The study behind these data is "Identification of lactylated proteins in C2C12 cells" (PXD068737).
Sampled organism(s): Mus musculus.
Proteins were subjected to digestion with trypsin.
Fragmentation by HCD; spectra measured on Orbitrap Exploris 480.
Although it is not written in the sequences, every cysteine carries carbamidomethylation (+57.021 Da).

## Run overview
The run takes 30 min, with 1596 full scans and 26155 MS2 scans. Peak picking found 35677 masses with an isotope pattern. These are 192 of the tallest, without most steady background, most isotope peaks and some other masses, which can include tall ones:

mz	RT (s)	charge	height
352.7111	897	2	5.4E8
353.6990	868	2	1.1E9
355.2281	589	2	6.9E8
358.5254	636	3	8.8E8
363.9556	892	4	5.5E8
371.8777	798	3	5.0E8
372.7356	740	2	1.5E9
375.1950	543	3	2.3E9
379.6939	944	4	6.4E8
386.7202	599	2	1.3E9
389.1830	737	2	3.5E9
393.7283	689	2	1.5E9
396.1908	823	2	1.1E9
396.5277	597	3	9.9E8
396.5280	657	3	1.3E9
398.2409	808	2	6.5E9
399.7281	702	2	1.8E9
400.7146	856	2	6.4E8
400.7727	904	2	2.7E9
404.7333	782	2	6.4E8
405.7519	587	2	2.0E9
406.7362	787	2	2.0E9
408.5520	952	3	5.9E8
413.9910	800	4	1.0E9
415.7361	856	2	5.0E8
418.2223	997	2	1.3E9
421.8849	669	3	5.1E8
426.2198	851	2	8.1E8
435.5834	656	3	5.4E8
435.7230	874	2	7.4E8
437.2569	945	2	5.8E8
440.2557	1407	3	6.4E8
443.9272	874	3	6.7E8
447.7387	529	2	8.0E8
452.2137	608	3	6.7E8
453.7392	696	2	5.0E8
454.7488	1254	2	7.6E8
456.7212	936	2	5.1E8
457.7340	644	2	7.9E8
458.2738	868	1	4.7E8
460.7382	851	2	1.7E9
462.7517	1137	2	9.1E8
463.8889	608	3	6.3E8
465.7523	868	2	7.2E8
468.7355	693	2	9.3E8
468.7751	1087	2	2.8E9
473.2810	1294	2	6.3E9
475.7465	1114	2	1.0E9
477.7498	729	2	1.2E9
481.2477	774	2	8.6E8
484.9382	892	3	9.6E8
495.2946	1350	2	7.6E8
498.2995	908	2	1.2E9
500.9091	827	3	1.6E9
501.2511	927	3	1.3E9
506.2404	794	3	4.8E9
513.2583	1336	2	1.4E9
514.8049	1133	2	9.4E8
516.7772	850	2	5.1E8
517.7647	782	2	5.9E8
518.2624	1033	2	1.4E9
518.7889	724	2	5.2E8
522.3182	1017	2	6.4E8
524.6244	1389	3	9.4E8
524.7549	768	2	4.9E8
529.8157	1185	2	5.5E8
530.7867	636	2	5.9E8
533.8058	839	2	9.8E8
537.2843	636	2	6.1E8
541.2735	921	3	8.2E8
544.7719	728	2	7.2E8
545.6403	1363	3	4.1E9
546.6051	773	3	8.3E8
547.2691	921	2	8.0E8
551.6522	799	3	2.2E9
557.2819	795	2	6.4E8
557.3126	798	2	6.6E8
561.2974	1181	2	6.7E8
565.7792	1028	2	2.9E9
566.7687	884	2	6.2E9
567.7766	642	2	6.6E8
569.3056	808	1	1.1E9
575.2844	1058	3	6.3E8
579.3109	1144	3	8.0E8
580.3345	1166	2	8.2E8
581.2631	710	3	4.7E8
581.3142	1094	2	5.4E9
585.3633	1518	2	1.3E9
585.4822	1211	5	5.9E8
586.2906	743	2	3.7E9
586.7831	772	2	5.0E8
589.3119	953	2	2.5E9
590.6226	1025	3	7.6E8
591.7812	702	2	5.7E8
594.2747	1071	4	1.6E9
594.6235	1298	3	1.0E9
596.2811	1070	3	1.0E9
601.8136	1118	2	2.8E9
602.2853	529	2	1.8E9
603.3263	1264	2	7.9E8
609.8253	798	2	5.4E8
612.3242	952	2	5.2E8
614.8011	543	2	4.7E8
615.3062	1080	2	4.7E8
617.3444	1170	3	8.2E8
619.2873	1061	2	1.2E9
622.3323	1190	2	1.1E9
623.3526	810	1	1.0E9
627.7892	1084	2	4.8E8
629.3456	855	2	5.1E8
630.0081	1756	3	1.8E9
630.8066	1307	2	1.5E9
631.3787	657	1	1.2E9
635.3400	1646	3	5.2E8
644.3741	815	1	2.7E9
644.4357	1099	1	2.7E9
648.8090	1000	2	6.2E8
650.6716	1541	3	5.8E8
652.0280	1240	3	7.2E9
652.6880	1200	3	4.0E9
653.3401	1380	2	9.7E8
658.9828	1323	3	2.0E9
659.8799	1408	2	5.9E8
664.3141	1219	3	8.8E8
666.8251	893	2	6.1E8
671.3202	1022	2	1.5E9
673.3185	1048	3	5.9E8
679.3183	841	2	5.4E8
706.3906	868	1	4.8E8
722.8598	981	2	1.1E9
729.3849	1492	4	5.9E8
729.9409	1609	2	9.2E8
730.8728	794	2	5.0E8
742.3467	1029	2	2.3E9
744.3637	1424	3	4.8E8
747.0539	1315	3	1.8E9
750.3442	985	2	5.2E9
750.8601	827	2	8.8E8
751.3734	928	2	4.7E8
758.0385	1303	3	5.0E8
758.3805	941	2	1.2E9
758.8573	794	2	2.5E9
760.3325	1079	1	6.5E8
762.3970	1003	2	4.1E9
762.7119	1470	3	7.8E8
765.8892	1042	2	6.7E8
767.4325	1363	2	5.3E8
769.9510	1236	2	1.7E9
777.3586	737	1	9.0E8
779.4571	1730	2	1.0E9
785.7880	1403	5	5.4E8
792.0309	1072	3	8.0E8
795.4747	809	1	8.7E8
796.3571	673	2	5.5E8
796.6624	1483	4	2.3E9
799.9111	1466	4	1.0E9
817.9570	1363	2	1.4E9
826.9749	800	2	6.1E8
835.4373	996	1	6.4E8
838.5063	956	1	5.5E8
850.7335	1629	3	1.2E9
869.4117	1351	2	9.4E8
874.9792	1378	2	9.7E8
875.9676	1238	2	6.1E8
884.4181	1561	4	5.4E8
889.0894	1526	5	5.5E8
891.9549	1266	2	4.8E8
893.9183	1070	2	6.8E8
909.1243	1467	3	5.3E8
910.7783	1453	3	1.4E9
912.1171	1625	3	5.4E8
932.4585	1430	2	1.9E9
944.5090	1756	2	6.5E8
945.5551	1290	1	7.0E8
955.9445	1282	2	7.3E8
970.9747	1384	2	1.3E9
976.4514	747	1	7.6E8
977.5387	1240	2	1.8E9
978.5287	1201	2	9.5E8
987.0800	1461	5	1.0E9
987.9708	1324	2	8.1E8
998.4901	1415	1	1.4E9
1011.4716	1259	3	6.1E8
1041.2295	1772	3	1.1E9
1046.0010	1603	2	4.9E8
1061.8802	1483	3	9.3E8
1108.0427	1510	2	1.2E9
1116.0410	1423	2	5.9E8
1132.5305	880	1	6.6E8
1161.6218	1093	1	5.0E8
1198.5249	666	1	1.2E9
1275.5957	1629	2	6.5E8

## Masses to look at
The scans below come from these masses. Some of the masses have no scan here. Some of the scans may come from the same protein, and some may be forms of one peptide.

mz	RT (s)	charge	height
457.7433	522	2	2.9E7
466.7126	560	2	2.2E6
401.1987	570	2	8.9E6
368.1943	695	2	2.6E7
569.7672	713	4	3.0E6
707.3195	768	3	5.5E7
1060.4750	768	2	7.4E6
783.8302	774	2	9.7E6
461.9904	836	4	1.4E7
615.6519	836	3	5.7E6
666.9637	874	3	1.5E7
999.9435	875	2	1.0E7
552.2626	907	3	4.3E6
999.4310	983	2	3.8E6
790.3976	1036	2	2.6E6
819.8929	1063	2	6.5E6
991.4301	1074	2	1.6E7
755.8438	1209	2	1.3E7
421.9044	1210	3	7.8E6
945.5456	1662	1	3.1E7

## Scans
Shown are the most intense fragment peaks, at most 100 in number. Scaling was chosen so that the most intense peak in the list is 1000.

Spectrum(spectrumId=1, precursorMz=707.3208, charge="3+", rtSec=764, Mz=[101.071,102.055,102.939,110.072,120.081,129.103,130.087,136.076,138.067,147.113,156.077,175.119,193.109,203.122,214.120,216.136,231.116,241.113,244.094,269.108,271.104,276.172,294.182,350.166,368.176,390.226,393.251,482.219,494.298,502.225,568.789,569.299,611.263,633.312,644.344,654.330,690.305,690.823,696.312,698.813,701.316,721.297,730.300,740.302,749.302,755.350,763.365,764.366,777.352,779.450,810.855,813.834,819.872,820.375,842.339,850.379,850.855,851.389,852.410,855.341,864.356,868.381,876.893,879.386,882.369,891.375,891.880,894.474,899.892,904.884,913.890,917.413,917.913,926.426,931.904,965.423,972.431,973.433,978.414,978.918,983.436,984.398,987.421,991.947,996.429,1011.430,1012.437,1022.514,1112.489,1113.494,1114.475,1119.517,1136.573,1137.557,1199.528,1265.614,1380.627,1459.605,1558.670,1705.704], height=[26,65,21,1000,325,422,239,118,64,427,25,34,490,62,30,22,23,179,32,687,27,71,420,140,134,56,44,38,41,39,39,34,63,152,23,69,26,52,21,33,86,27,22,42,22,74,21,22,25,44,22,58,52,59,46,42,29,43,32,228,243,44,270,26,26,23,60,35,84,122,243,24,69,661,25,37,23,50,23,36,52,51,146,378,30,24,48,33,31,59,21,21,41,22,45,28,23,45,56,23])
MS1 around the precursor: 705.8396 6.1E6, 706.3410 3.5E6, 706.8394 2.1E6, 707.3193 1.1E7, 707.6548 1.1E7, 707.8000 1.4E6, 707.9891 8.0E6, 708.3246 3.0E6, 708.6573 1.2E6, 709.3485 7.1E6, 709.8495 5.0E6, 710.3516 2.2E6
Ion assignments: {"101.071": "imm(Q)", "102.055": "imm(E)", "110.072": "imm(H)", "120.081": "imm(F)", "129.103": "y1-H2O", "130.087": "y1-NH3", "147.113": "y1", "203.122": "int(MV-CO)", "214.120": "int(VN)", "231.116": "int(MV)", "241.113": "a2", "244.094": "int(NE)", "269.108": "b2", "276.172": "y2-H2O", "294.182": "y2", "350.166": "b3-H2O", "368.176": "b3", "390.226": "y6 2+", "393.251": "y3", "482.219": "b4", "494.298": "y4", "502.225": "int(DRET)", "568.789": "y9 2+", "611.263": "b5", "633.312": "y10 2+", "690.823": "y11 2+", "701.316": "precursor-H2O 3+", "740.302": "b6", "749.302": "b12 2+", "755.350": "y12 2+", "779.450": "y6", "810.855": "y13-H2O 2+", "813.834": "b13 2+", "819.872": "y13 2+", "820.375": "y13 2+ M+1", "855.341": "b7", "864.356": "b14 2+", "868.381": "y14-NH3 2+", "876.893": "y14 2+", "894.474": "y7", "904.884": "b15-H2O 2+", "913.890": "b15 2+", "917.413": "y15-H2O 2+", "917.913": "y15-NH3 2+", "926.426": "y15 2+", "978.414": "b16-H2O 2+", "978.918": "b16-NH3 2+", "983.436": "y16-NH3 2+", "987.421": "b16 2+", "991.947": "y16 2+", "1022.514": "y8", "1136.573": "y9", "1265.614": "y10", "1380.627": "y11"}
Candidate: HMVNEEDENQDRETVFK, probability 0.99
Protein: Nexilin (Nexn, Q7TPW1)

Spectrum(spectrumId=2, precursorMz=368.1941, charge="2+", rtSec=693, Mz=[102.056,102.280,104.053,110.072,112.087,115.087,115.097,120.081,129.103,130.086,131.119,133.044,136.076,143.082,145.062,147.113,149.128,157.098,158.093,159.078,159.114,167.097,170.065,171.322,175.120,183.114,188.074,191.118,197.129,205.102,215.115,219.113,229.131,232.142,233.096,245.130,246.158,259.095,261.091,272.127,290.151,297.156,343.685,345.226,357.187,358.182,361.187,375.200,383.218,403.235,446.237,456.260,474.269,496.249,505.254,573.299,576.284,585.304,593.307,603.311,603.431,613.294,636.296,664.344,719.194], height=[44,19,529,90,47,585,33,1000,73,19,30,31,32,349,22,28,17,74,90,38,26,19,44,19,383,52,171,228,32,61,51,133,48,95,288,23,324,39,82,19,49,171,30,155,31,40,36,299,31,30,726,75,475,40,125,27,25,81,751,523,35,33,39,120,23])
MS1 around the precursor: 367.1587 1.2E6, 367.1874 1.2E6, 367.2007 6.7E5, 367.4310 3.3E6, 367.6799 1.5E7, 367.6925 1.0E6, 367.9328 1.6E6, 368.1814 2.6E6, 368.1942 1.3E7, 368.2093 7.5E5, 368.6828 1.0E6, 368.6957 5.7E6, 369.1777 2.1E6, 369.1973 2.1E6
Ion assignments: {"102.056": "imm(E)", "112.087": "imm(R-NH3)", "115.087": "a2", "120.081": "imm(F)", "143.082": "b2", "158.093": "y1-NH3", "175.120": "y1", "191.118": "int(AF-CO)", "219.113": "int(AF)", "229.131": "y2-NH3", "246.158": "y2", "272.127": "int(AEA)", "290.151": "b3", "297.156": "y5 2+", "357.187": "y3-H2O", "361.187": "b4", "375.200": "y3", "446.237": "y4", "576.284": "y5-NH3", "593.307": "y5", "664.344": "y6"}
Candidate: AAFAEAR, probability 0.99
Protein: Nexilin (Nexn, Q7TPW1)

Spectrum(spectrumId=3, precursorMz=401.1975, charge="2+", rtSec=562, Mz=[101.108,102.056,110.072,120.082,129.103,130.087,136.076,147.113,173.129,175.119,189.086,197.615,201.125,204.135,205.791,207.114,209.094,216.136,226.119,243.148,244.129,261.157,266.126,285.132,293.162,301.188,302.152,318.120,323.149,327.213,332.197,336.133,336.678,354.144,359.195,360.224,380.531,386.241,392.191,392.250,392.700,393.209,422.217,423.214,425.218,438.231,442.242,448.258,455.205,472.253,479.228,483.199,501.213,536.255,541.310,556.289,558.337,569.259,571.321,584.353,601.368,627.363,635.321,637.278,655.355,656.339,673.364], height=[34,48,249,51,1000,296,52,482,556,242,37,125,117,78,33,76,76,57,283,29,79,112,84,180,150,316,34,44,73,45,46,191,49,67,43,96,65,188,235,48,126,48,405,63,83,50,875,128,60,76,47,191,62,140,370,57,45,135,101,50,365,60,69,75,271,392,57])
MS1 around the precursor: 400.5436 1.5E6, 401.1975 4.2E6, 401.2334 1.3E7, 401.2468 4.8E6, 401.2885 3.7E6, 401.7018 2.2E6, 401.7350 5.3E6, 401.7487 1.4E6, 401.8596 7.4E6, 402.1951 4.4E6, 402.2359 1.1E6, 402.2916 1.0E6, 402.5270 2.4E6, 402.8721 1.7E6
Ion assignments: {"101.108": "imm(K)", "102.056": "a1", "110.072": "imm(H)", "120.082": "imm(F)", "129.103": "y1-H2O", "130.087": "y1-NH3", "147.113": "y1", "189.086": "a2", "204.135": "y2", "293.162": "y5 2+", "301.188": "y3", "302.152": "int(FPG)", "336.133": "b3-H2O", "336.678": "y6 2+", "354.144": "b3", "392.191": "precursor-H2O 2+", "448.258": "y4", "483.199": "b4-H2O", "501.213": "b4", "637.278": "b6-H2O"}
Candidate: ESHFPGK, probability 0.90
Protein: Nexilin (Nexn, Q7TPW1)

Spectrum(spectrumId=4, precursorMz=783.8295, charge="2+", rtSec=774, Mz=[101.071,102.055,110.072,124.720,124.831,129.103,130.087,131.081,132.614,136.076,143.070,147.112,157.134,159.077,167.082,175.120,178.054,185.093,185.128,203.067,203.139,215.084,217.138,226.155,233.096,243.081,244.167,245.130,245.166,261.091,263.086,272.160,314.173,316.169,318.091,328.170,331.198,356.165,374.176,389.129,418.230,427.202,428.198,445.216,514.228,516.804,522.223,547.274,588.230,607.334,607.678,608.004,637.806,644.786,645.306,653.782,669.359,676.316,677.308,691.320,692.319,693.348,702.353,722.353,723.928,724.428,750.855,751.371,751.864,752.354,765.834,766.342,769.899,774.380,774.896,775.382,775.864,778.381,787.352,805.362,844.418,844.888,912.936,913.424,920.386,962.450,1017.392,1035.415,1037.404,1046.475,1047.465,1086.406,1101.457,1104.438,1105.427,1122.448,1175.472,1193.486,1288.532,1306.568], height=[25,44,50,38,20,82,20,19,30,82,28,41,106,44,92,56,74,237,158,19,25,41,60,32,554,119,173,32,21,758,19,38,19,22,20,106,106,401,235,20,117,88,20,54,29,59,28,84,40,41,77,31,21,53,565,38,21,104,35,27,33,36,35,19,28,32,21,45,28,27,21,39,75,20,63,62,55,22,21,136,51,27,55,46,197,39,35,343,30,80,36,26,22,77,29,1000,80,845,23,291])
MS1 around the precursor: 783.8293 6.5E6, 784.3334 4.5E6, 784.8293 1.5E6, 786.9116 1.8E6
Ion assignments: {"102.055": "a1", "129.103": "y1-H2O", "130.087": "y1-NH3", "131.081": "int(AS-CO)", "147.112": "y1", "157.134": "int(LA-CO)", "159.077": "int(AS)", "167.082": "int(SP-H2O)", "185.093": "int(SP)", "185.128": "int(LA)", "203.067": "int(SD)", "226.155": "y2-H2O", "233.096": "a2", "243.081": "b2-H2O", "244.167": "y2", "261.091": "b2", "272.160": "int(LAS)", "314.173": "y3-NH3", "316.169": "int(MLA)", "331.198": "y3", "356.165": "b3-H2O", "374.176": "b3", "389.129": "int(ASDD)", "418.230": "y4", "427.202": "b4-H2O", "445.216": "b4", "547.274": "y5", "644.786": "y12-H2O 2+", "653.782": "y12 2+", "676.316": "y6", "787.352": "y7-H2O", "805.362": "y7", "920.386": "y8", "1035.415": "y9", "1104.438": "y10-H2O", "1105.427": "y10-NH3", "1122.448": "y10", "1175.472": "y11-H2O", "1193.486": "y11", "1306.568": "y12"}
Candidate: EMLASDDEEESSPK, probability 0.99
Protein: Nexilin (Nexn, Q7TPW1)

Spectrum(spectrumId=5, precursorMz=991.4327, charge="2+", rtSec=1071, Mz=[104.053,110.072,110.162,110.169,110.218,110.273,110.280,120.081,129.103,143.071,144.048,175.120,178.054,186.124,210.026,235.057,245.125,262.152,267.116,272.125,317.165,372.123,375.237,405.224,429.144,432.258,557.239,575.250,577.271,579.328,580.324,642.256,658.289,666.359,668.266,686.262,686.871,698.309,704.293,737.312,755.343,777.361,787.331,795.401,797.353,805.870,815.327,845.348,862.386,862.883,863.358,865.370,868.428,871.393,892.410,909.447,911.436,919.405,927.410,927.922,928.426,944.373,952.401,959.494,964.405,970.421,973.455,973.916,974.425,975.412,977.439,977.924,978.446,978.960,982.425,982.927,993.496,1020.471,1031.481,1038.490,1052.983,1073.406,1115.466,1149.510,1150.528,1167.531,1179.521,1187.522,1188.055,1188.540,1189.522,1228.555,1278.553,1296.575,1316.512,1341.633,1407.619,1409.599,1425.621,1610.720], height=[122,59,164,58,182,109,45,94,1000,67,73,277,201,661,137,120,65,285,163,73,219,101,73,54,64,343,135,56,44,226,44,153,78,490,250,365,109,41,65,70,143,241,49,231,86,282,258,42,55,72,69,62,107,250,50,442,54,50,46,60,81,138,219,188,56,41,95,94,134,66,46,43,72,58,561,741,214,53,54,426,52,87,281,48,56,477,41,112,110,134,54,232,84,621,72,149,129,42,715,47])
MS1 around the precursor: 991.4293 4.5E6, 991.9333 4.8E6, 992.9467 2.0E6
Ion assignments: {"104.053": "imm(M)", "120.081": "imm(F)", "175.120": "y1", "186.124": "int(GK)", "245.125": "y2-NH3", "262.152": "y2", "317.165": "int(MGK)", "372.123": "b3", "375.237": "y3", "429.144": "b4", "432.258": "y4", "557.239": "b5", "579.328": "y5", "666.359": "y6", "777.361": "y13 2+", "787.331": "a7", "795.401": "y7", "797.353": "y14-NH3 2+", "805.870": "y14 2+", "815.327": "b7", "862.386": "y15-H2O 2+", "862.883": "y15-NH3 2+", "871.393": "y15 2+", "892.410": "y8-NH3", "909.447": "y8", "944.373": "b8", "982.425": "precursor-H2O 2+", "982.927": "precursor-H2O 2+ M+1", "1020.471": "y9-H2O", "1038.490": "y9", "1073.406": "b9", "1167.531": "y10", "1278.553": "y11-H2O", "1296.575": "y11", "1407.619": "y12-H2O", "1425.621": "y12", "1610.720": "y14"}
Candidate: [Gln->pyro-Glu]-QEMGKEEEENESFGLSR, probability 0.99
Protein: Nexilin (Nexn, Q7TPW1)

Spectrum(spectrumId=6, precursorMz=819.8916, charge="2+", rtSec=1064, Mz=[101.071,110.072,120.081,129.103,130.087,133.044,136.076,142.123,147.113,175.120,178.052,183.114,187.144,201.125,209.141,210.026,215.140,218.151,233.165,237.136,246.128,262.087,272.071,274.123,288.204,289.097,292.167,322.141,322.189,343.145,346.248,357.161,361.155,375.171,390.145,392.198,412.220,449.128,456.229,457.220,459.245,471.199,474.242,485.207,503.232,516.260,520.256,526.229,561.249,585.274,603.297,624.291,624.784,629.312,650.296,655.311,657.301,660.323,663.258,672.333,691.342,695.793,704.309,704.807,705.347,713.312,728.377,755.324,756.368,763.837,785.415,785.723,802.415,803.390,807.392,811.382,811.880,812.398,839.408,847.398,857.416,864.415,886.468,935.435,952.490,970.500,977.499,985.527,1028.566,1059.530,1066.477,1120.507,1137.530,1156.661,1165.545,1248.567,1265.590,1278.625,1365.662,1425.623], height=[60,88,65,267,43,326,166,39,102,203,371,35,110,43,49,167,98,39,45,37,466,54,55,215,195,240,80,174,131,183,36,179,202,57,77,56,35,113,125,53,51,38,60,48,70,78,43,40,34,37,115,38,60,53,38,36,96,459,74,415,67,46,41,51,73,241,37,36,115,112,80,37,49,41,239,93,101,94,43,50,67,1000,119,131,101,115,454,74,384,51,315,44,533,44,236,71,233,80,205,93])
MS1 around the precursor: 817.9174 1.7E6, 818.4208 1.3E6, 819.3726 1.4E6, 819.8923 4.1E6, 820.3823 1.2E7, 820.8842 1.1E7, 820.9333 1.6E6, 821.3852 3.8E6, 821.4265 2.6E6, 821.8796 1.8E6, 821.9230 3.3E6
Ion assignments: {"129.103": "y1-H2O", "130.087": "y1-NH3", "133.044": "a1", "147.113": "y1", "246.128": "a2", "274.123": "b2", "343.145": "b3-H2O", "346.248": "y3", "361.155": "b3", "456.229": "b4-H2O", "474.242": "b4", "811.382": "precursor-NH3 2+", "811.880": "precursor-NH3 2+ M+1", "935.435": "y8", "1066.477": "y9", "1165.545": "y10", "1278.625": "y11", "1365.662": "y12"}
Candidate: CLSLVMDDETEAKK, probability 0.98
Protein: Nexilin (Nexn, Q7TPW1)

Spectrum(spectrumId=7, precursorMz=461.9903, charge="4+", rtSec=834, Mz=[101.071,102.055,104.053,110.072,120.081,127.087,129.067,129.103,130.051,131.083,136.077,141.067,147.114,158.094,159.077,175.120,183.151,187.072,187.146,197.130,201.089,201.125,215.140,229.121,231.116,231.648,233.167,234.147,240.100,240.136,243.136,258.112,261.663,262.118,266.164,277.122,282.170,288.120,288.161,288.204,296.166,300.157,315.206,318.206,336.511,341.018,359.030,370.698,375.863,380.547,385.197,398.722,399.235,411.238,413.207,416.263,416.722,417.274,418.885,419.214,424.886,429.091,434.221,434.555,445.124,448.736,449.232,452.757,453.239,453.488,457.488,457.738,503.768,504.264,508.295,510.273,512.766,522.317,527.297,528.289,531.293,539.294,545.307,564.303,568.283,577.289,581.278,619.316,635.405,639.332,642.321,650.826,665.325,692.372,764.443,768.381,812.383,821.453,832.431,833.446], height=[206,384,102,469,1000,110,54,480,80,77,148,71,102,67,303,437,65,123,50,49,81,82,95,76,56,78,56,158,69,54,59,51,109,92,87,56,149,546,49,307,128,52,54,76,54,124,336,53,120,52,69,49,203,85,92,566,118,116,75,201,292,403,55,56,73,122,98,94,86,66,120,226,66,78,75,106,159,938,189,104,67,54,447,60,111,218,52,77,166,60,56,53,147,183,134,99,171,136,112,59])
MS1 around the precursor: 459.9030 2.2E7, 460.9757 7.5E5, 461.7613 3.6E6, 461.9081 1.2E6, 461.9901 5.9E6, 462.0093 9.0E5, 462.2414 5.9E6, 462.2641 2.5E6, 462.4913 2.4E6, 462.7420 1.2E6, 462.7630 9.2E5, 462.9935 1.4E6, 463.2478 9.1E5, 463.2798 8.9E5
Ion assignments: {"101.071": "imm(Q)", "102.055": "imm(E)", "104.053": "imm(M)", "110.072": "imm(H)", "120.081": "imm(F)", "127.087": "b3 3+", "158.094": "y1-NH3", "175.120": "y1", "266.164": "b2", "288.204": "y2", "385.197": "b9 3+", "399.235": "y3-NH3", "416.263": "y3", "434.221": "b10 3+", "434.555": "b10 3+ M+1", "448.736": "b7 2+", "457.488": "precursor-H2O 4+", "457.738": "precursor-NH3 4+", "503.768": "b8-H2O 2+", "504.264": "b8-NH3 2+", "508.295": "b4", "512.766": "b8 2+", "527.297": "y4-H2O", "528.289": "y4-NH3", "539.294": "y8 2+", "545.307": "y4", "568.283": "b9-H2O 2+", "577.289": "b9 2+", "639.332": "b5", "642.321": "b10-NH3 2+", "650.826": "b10 2+", "692.372": "y5", "768.381": "b6"}
Candidate: HKLEMEKQEFEQLR, probability 0.98
Protein: Nexilin (Nexn, Q7TPW1)

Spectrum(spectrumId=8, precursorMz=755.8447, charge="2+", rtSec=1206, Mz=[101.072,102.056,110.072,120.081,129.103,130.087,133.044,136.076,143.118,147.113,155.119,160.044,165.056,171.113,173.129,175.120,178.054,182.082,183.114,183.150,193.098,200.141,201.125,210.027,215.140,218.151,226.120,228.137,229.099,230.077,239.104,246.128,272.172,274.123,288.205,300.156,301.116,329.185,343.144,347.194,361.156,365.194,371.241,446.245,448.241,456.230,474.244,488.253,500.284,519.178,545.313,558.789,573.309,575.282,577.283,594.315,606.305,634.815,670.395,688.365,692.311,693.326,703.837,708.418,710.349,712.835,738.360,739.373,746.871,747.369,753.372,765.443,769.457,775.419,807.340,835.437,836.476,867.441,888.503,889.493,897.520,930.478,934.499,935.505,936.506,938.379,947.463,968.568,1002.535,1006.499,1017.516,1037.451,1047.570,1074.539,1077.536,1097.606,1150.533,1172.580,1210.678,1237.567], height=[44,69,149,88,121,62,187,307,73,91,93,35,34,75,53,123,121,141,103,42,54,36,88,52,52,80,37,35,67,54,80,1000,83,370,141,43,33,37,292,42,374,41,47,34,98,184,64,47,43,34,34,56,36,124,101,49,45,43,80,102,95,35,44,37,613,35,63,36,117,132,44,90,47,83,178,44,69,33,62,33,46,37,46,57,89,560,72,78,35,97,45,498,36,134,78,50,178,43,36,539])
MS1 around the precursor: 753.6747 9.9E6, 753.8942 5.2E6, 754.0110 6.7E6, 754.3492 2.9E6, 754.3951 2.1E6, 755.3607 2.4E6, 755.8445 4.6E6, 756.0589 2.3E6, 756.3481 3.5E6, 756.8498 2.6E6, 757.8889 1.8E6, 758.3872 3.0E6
Relative to scan 6, the neutral mass is about 128.09 Da lighter. Shared peaks include that scan's b2, b3, b4 and y1. Moved by the same mass: scan 6's y3 to 218.151 (y2 here), y8 to 807.340 (y7 here), y9 to 938.379 (y8 here), y10 to 1037.451 (y9 here), y11 to 1150.533 (y10 here).
Ion assignments: {"102.056": "imm(E)", "129.103": "y1-H2O", "130.087": "y1-NH3", "133.044": "a1", "147.113": "y1", "200.141": "y2-H2O", "201.125": "y2-NH3", "218.151": "y2", "246.128": "a2", "274.123": "b2", "329.185": "y3-H2O", "343.144": "b3-H2O", "347.194": "y3", "361.156": "b3", "446.245": "a4", "448.241": "y4", "456.230": "b4-H2O", "474.244": "b4", "545.313": "a5", "573.309": "b5", "577.283": "y5", "692.311": "y6", "807.340": "y7", "938.379": "y8", "1037.451": "y9", "1150.533": "y10", "1237.567": "y11"}
Candidate: CLSLVMDDETEAK, probability 0.99
Protein: Nexilin (Nexn, Q7TPW1)

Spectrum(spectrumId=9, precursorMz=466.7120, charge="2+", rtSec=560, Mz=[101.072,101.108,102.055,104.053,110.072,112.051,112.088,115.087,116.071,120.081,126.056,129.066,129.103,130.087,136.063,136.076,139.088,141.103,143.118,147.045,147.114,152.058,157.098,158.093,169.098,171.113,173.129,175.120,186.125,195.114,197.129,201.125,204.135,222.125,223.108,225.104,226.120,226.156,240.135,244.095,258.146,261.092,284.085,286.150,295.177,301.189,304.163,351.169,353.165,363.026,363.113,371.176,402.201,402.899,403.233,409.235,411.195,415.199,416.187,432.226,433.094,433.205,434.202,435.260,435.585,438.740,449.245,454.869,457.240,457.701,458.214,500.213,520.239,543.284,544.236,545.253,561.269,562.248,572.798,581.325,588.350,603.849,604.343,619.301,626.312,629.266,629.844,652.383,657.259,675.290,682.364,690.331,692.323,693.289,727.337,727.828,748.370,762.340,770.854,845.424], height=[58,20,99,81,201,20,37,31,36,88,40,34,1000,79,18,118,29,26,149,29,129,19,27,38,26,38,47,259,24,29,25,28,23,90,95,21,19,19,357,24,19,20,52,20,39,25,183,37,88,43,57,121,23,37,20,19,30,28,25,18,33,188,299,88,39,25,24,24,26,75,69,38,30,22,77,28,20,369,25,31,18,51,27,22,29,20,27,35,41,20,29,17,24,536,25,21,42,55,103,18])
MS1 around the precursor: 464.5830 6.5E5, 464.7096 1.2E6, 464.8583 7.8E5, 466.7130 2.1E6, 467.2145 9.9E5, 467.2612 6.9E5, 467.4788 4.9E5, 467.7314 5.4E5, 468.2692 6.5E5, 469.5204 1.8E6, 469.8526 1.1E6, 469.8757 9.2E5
Ion assignments: {"101.072": "imm(Q)", "101.108": "imm(K)", "102.055": "imm(E)", "104.053": "imm(M)", "112.088": "imm(R-NH3)", "158.093": "y1-NH3", "175.120": "y1", "222.125": "b2-H2O", "223.108": "b2-NH3", "240.135": "b2", "286.150": "y2-H2O", "304.163": "y2", "353.165": "b3-H2O", "371.176": "b3", "411.195": "y6 2+", "415.199": "y3-H2O", "433.205": "y3", "544.236": "y4-H2O", "562.248": "y4", "629.266": "b5", "693.289": "y5"}
Candidate: [Gln->pyro-Glu]-QKMEEER, probability 0.99
Protein: Nexilin (Nexn, Q7TPW1)

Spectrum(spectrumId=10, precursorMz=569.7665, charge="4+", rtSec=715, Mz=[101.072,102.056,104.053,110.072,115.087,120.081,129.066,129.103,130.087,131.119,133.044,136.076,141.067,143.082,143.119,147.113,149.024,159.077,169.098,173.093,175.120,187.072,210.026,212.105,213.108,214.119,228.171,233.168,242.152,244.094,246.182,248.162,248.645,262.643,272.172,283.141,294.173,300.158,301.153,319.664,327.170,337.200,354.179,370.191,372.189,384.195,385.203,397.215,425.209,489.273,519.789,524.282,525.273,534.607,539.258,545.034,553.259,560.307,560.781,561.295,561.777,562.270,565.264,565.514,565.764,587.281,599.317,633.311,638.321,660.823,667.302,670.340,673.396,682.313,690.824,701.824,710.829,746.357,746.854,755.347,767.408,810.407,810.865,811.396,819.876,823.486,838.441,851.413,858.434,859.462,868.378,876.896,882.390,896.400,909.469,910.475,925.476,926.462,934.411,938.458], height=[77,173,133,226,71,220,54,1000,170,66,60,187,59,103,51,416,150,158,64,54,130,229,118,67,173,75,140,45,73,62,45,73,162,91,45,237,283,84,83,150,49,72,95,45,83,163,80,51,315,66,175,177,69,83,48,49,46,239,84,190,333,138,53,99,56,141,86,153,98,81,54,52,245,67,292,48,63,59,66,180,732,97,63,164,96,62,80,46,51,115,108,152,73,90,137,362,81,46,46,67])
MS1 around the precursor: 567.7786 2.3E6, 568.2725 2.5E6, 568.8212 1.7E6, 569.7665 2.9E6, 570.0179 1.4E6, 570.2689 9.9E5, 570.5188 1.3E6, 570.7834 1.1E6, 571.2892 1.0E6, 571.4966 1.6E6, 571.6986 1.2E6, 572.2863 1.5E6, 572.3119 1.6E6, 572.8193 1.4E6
Compared with scan 1, this peptide measures about 156.10 Da heavier. Recurring here: scan 1's y1, y10 2+, y11 2+, y12 2+, y13 2+ and y14 2+. Moved by the same mass: that scan's b2 to 425.209 (b3 here), b3 to 524.282 (b4 here), b4 to 638.321 (b5 here), b6 to 896.400 (b7 here).
Ion assignments: {"101.072": "imm(Q)", "102.056": "imm(E)", "104.053": "imm(M)", "110.072": "imm(H)", "120.081": "imm(F)", "129.103": "y1-H2O", "130.087": "y1-NH3", "147.113": "y1", "213.108": "b3 2+", "262.643": "b4 2+", "294.173": "b2", "319.664": "b5 2+", "397.215": "a3", "425.209": "b3", "524.282": "b4", "565.264": "precursor-H2O 4+", "565.514": "precursor-NH3 4+", "565.764": "precursor-NH3 4+ M+1", "633.311": "y10 2+", "638.321": "b5", "682.313": "y11-NH3 2+", "690.824": "y11 2+", "755.347": "y12 2+", "810.865": "y13-H2O 2+", "819.876": "y13 2+", "868.378": "y14-NH3 2+", "876.896": "y14 2+", "896.400": "b7"}
Candidate: RHMVNEEDENQDRETVFK, probability 0.90
Protein: Nexilin (Nexn, Q7TPW1)

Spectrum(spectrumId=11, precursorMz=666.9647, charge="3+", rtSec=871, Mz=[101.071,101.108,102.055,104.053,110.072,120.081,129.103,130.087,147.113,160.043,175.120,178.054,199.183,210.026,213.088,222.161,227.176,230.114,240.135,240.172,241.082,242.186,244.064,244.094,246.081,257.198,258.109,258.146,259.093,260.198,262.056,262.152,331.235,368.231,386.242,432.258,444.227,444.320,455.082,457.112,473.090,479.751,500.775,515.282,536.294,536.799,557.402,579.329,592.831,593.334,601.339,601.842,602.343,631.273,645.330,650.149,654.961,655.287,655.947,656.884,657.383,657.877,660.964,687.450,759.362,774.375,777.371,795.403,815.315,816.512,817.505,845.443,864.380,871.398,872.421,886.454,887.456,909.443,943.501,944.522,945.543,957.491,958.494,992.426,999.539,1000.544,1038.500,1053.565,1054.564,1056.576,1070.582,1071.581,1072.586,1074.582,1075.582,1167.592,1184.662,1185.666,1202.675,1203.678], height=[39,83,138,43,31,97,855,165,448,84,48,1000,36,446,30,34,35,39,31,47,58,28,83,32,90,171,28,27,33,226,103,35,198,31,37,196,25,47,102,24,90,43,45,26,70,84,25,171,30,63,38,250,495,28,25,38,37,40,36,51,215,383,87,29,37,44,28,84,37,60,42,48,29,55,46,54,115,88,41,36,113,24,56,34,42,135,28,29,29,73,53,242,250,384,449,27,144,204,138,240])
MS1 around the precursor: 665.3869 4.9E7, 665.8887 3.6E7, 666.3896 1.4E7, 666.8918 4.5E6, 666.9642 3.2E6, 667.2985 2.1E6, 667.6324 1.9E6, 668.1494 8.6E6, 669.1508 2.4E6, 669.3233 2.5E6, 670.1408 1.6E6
Against scan 5, the neutral mass is about 17.02 Da heavier. Recurring here: scan 5's y2, y4, y5, y7, y8, y9, y13 2+ and y15 2+.
Ion assignments: {"101.071": "a1", "101.108": "imm(K)", "102.055": "imm(E)", "104.053": "imm(M)", "120.081": "imm(F)", "175.120": "y1", "230.114": "a2", "241.082": "b2-NH3", "258.109": "b2", "262.152": "y2", "432.258": "y4", "579.329": "y5", "660.964": "precursor-H2O 3+", "777.371": "y13 2+", "795.403": "y7", "871.398": "y15 2+", "909.443": "y8", "1038.500": "y9"}
Candidate: QEMGKEEEENESFGLSR, probability 0.90
Protein: Nexilin (Nexn, Q7TPW1)

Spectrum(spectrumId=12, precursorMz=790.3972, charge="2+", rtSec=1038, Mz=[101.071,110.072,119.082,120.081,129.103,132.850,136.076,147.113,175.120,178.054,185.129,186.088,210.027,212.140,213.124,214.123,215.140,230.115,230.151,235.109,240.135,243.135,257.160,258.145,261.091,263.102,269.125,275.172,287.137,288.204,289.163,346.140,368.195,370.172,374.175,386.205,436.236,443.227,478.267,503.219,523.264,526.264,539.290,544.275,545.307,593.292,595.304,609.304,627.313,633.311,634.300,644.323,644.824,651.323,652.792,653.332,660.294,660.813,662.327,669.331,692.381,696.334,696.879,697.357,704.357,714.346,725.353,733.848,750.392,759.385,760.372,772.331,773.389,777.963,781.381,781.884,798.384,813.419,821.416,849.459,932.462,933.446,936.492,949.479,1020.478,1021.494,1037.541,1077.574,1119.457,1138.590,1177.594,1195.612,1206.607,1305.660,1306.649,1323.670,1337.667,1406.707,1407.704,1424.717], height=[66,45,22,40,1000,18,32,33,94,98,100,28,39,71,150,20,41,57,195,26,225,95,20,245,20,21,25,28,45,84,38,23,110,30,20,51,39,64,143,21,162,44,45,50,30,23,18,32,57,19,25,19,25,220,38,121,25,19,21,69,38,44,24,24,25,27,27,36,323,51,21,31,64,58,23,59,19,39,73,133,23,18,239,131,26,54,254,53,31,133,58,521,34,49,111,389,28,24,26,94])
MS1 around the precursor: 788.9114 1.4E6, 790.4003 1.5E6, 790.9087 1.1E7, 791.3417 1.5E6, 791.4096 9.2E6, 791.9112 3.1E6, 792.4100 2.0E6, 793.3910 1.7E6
Relative to scan 7, this peptide measures about 265.15 Da lighter. Recurring here: that scan's y1, y2, y4, y5 and y8 2+. Moved by the same mass: that scan's b5 to 374.175 (b3 here), b6 to 503.219 (b4 here).
Ion assignments: {"101.071": "imm(Q)", "120.081": "imm(F)", "175.120": "y1", "215.140": "a2", "243.135": "b2", "288.204": "y2", "374.175": "b3", "503.219": "b4", "539.290": "y8 2+", "545.307": "y4", "595.304": "y9-NH3 2+", "660.813": "y10-NH3 2+", "669.331": "y10 2+", "692.381": "y5", "733.848": "y11 2+", "781.381": "precursor-H2O 2+", "781.884": "precursor-NH3 2+", "821.416": "y6", "932.462": "y7-NH3", "949.479": "y7", "1077.574": "y8", "1206.607": "y9", "1337.667": "y10"}
Candidate: LEMEKQEFEQLR, probability 0.90
Protein: Nexilin (Nexn, Q7TPW1)

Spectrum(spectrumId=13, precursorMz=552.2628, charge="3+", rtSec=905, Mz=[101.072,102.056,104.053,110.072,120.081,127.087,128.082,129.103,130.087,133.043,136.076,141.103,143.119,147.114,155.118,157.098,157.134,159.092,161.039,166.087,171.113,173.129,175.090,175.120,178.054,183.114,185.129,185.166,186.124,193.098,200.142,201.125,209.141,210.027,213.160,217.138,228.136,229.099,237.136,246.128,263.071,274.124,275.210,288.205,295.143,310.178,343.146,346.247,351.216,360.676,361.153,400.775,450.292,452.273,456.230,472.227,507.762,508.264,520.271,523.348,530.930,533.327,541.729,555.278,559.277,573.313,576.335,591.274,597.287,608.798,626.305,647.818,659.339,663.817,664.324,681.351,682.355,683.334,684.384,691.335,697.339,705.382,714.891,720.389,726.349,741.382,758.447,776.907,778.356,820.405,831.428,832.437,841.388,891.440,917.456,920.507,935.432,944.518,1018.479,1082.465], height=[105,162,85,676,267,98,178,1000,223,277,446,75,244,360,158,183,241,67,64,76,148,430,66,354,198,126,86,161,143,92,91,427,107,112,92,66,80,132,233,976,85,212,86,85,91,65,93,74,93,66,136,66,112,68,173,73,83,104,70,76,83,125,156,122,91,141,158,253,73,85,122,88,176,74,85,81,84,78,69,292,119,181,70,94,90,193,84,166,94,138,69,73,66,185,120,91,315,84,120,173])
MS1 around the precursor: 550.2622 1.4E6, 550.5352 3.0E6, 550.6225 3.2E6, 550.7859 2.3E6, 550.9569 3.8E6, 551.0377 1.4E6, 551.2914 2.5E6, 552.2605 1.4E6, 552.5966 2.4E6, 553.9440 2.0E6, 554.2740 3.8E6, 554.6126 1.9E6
Against scan 6, the neutral mass is about 16.00 Da heavier. Shared peaks include scan 6's b2, b3, y1, y3 and y8. Moved by the same mass: scan 6's y9 to 1082.465.
Ion assignments: {"102.056": "imm(E)", "104.053": "imm(M)", "129.103": "y1-H2O", "130.087": "y1-NH3", "133.043": "a1", "147.114": "y1", "246.128": "a2", "274.124": "b2", "275.210": "y2", "343.146": "b3-H2O", "346.247": "y3", "361.153": "b3", "456.230": "b4-H2O", "530.930": "precursor-CH4SO 3+", "541.729": "y9 2+", "559.277": "y10-CH4SO 2+", "573.313": "b5", "576.335": "y5", "591.274": "y10 2+", "647.818": "y11 2+", "691.335": "y12 2+", "705.382": "y6", "820.405": "y7", "935.432": "y8", "1018.479": "y9-CH4SO", "1082.465": "y9"}
Candidate: CLSLVM[Oxidation]DDETEAKK, probability 0.99
Protein: Nexilin (Nexn, Q7TPW1)

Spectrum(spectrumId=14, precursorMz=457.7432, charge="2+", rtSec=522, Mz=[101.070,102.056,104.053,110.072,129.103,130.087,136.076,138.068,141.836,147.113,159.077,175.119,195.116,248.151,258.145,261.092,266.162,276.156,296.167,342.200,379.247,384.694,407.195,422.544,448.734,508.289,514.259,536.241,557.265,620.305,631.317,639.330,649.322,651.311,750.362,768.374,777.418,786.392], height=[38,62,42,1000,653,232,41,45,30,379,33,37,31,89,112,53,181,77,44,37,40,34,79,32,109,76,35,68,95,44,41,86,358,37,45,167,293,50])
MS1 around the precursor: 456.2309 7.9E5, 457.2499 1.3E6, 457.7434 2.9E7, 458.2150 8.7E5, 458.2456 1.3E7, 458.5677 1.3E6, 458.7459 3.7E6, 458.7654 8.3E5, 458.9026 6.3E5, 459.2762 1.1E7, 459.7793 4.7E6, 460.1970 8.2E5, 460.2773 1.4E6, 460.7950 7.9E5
Relative to scan 7, this peptide measures about 930.46 Da lighter. Recurring here: scan 7's b2, b4, b5 and b6.
Ion assignments: {"102.056": "imm(E)", "104.053": "imm(M)", "110.072": "imm(H)", "129.103": "y1-H2O", "130.087": "y1-NH3", "147.113": "y1", "248.151": "b2-H2O", "258.145": "y2-H2O", "261.092": "int(EM)", "266.162": "b2", "276.156": "y2", "379.247": "b3", "384.694": "b6 2+", "407.195": "y3", "448.734": "precursor-H2O 2+", "508.289": "b4", "536.241": "y4", "631.317": "y5-H2O", "639.330": "b5", "649.322": "y5", "750.362": "b6-H2O", "768.374": "b6", "777.418": "y6"}
Candidate: HKLEMEK, probability 0.99
Protein: Nexilin (Nexn, Q7TPW1)

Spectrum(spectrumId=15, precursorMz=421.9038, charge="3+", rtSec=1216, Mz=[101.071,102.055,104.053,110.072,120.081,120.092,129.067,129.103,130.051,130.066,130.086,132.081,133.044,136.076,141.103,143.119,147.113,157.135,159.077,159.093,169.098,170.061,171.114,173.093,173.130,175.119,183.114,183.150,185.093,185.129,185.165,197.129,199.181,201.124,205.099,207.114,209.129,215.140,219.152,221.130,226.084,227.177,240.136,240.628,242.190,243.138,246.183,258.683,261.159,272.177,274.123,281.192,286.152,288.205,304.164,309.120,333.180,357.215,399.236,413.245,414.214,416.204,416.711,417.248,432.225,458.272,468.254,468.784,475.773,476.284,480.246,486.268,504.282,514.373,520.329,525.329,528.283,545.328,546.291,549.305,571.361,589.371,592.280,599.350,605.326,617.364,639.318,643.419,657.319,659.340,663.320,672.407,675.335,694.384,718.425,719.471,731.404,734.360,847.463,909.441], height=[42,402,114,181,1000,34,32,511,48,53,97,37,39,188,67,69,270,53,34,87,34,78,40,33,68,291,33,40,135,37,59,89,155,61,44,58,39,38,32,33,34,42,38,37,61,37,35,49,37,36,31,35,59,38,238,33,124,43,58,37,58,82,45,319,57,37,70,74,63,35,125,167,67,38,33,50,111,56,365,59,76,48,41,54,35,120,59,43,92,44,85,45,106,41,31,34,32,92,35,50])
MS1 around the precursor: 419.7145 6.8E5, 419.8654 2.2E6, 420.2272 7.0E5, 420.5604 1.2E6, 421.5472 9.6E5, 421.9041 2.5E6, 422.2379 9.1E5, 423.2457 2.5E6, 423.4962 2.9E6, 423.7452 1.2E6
Ion assignments: {"102.055": "imm(E)", "120.081": "imm(F)", "175.119": "y1", "209.129": "y3 2+", "242.190": "b2", "286.152": "y2-H2O", "304.164": "y2", "399.236": "y3-H2O", "417.248": "y3", "528.283": "y4-H2O", "546.291": "y4", "571.361": "b5-H2O", "589.371": "b5", "657.319": "y5-H2O", "675.335": "y5", "718.425": "b6", "847.463": "b7", "909.441": "y7"}
Candidate: LKLSFEEIER, probability 0.99
Protein: Nexilin (Nexn, Q7TPW1)

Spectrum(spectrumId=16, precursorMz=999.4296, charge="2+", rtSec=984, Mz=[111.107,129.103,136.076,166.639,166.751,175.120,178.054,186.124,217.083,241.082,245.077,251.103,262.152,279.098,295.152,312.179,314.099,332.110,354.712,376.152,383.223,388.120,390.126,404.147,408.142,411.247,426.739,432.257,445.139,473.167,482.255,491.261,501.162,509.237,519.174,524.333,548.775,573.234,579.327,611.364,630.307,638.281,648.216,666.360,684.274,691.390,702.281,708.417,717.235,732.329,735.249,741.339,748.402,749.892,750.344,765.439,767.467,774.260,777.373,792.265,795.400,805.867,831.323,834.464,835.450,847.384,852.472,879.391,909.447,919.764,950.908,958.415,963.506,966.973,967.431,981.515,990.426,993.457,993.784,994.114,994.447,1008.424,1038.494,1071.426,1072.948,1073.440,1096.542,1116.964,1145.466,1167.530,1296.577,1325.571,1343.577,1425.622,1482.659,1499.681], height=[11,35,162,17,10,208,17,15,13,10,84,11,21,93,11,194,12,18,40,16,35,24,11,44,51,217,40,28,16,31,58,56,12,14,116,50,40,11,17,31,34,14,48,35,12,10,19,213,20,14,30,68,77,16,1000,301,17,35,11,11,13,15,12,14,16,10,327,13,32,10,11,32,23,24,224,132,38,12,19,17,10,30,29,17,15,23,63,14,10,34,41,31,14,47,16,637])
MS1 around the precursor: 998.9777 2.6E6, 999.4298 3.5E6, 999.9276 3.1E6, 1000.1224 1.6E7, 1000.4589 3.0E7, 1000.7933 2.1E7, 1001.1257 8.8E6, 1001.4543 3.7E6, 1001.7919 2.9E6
Against scan 5, the neutral mass is about 15.99 Da heavier. Recurring here: scan 5's y6, y7, y8, y9, y10, y11, y12 and y14 2+. Shifted by that mass, divided by the ion's charge: scan 5's b3 to 388.120, b4 to 445.139, b5 to 573.234, b7 to 831.323, y15 2+ to 879.391.
Ion assignments: {"175.120": "y1", "241.082": "b2", "262.152": "y2", "388.120": "b3", "432.257": "y4", "445.139": "b4", "509.237": "b5-CH4SO", "573.234": "b5", "579.327": "y5", "638.281": "b6-CH4SO", "666.360": "y6", "684.274": "b6-H2O", "702.281": "b6", "795.400": "y7", "805.867": "y14 2+", "831.323": "b7", "879.391": "y15 2+", "909.447": "y8", "967.431": "precursor-CH4SO 2+", "990.426": "precursor-H2O 2+", "1038.494": "y9", "1167.530": "y10", "1296.577": "y11", "1425.622": "y12"}
Candidate: [Gln->pyro-Glu]-QEM[Oxidation]GKEEEENESFGLSR, probability 0.90
Protein: Nexilin (Nexn, Q7TPW1)

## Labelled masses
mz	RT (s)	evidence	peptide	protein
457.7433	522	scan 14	HKLEMEK	Nexn
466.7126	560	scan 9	[Gln->pyro-Glu]-QKMEEER	Nexn
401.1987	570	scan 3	ESHFPGK	Nexn
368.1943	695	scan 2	AAFAEAR	Nexn
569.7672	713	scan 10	RHMVNEEDENQDRETVFK	Nexn
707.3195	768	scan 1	HMVNEEDENQDRETVFK	Nexn
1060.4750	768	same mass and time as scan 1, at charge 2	HMVNEEDENQDRETVFK	Nexn
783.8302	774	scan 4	EMLASDDEEESSPK	Nexn
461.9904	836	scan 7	HKLEMEKQEFEQLR	Nexn
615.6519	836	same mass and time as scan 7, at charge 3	HKLEMEKQEFEQLR	Nexn
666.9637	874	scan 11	QEMGKEEEENESFGLSR	Nexn
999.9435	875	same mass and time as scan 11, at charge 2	QEMGKEEEENESFGLSR	Nexn
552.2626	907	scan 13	CLSLVM[Oxidation]DDETEAKK	Nexn
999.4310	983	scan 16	[Gln->pyro-Glu]-QEM[Oxidation]GKEEEENESFGLSR	Nexn
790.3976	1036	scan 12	LEMEKQEFEQLR	Nexn
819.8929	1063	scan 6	CLSLVMDDETEAKK	Nexn
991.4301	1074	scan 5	[Gln->pyro-Glu]-QEMGKEEEENESFGLSR	Nexn
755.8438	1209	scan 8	CLSLVMDDETEAK	Nexn
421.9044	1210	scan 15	LKLSFEEIER	Nexn
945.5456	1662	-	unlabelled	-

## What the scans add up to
- Scans 1, 2, 3, 4, 5, 6, 7, 8, 9, 10, 11, 12, 13, 14, 15 and 16: 13 peptides of Nexilin (Nexn, Q7TPW1). These scans cover residues 12-25, 157-177, 217-234, 241-250, 273-279, 315-321 and 330-360 of its 607 residues.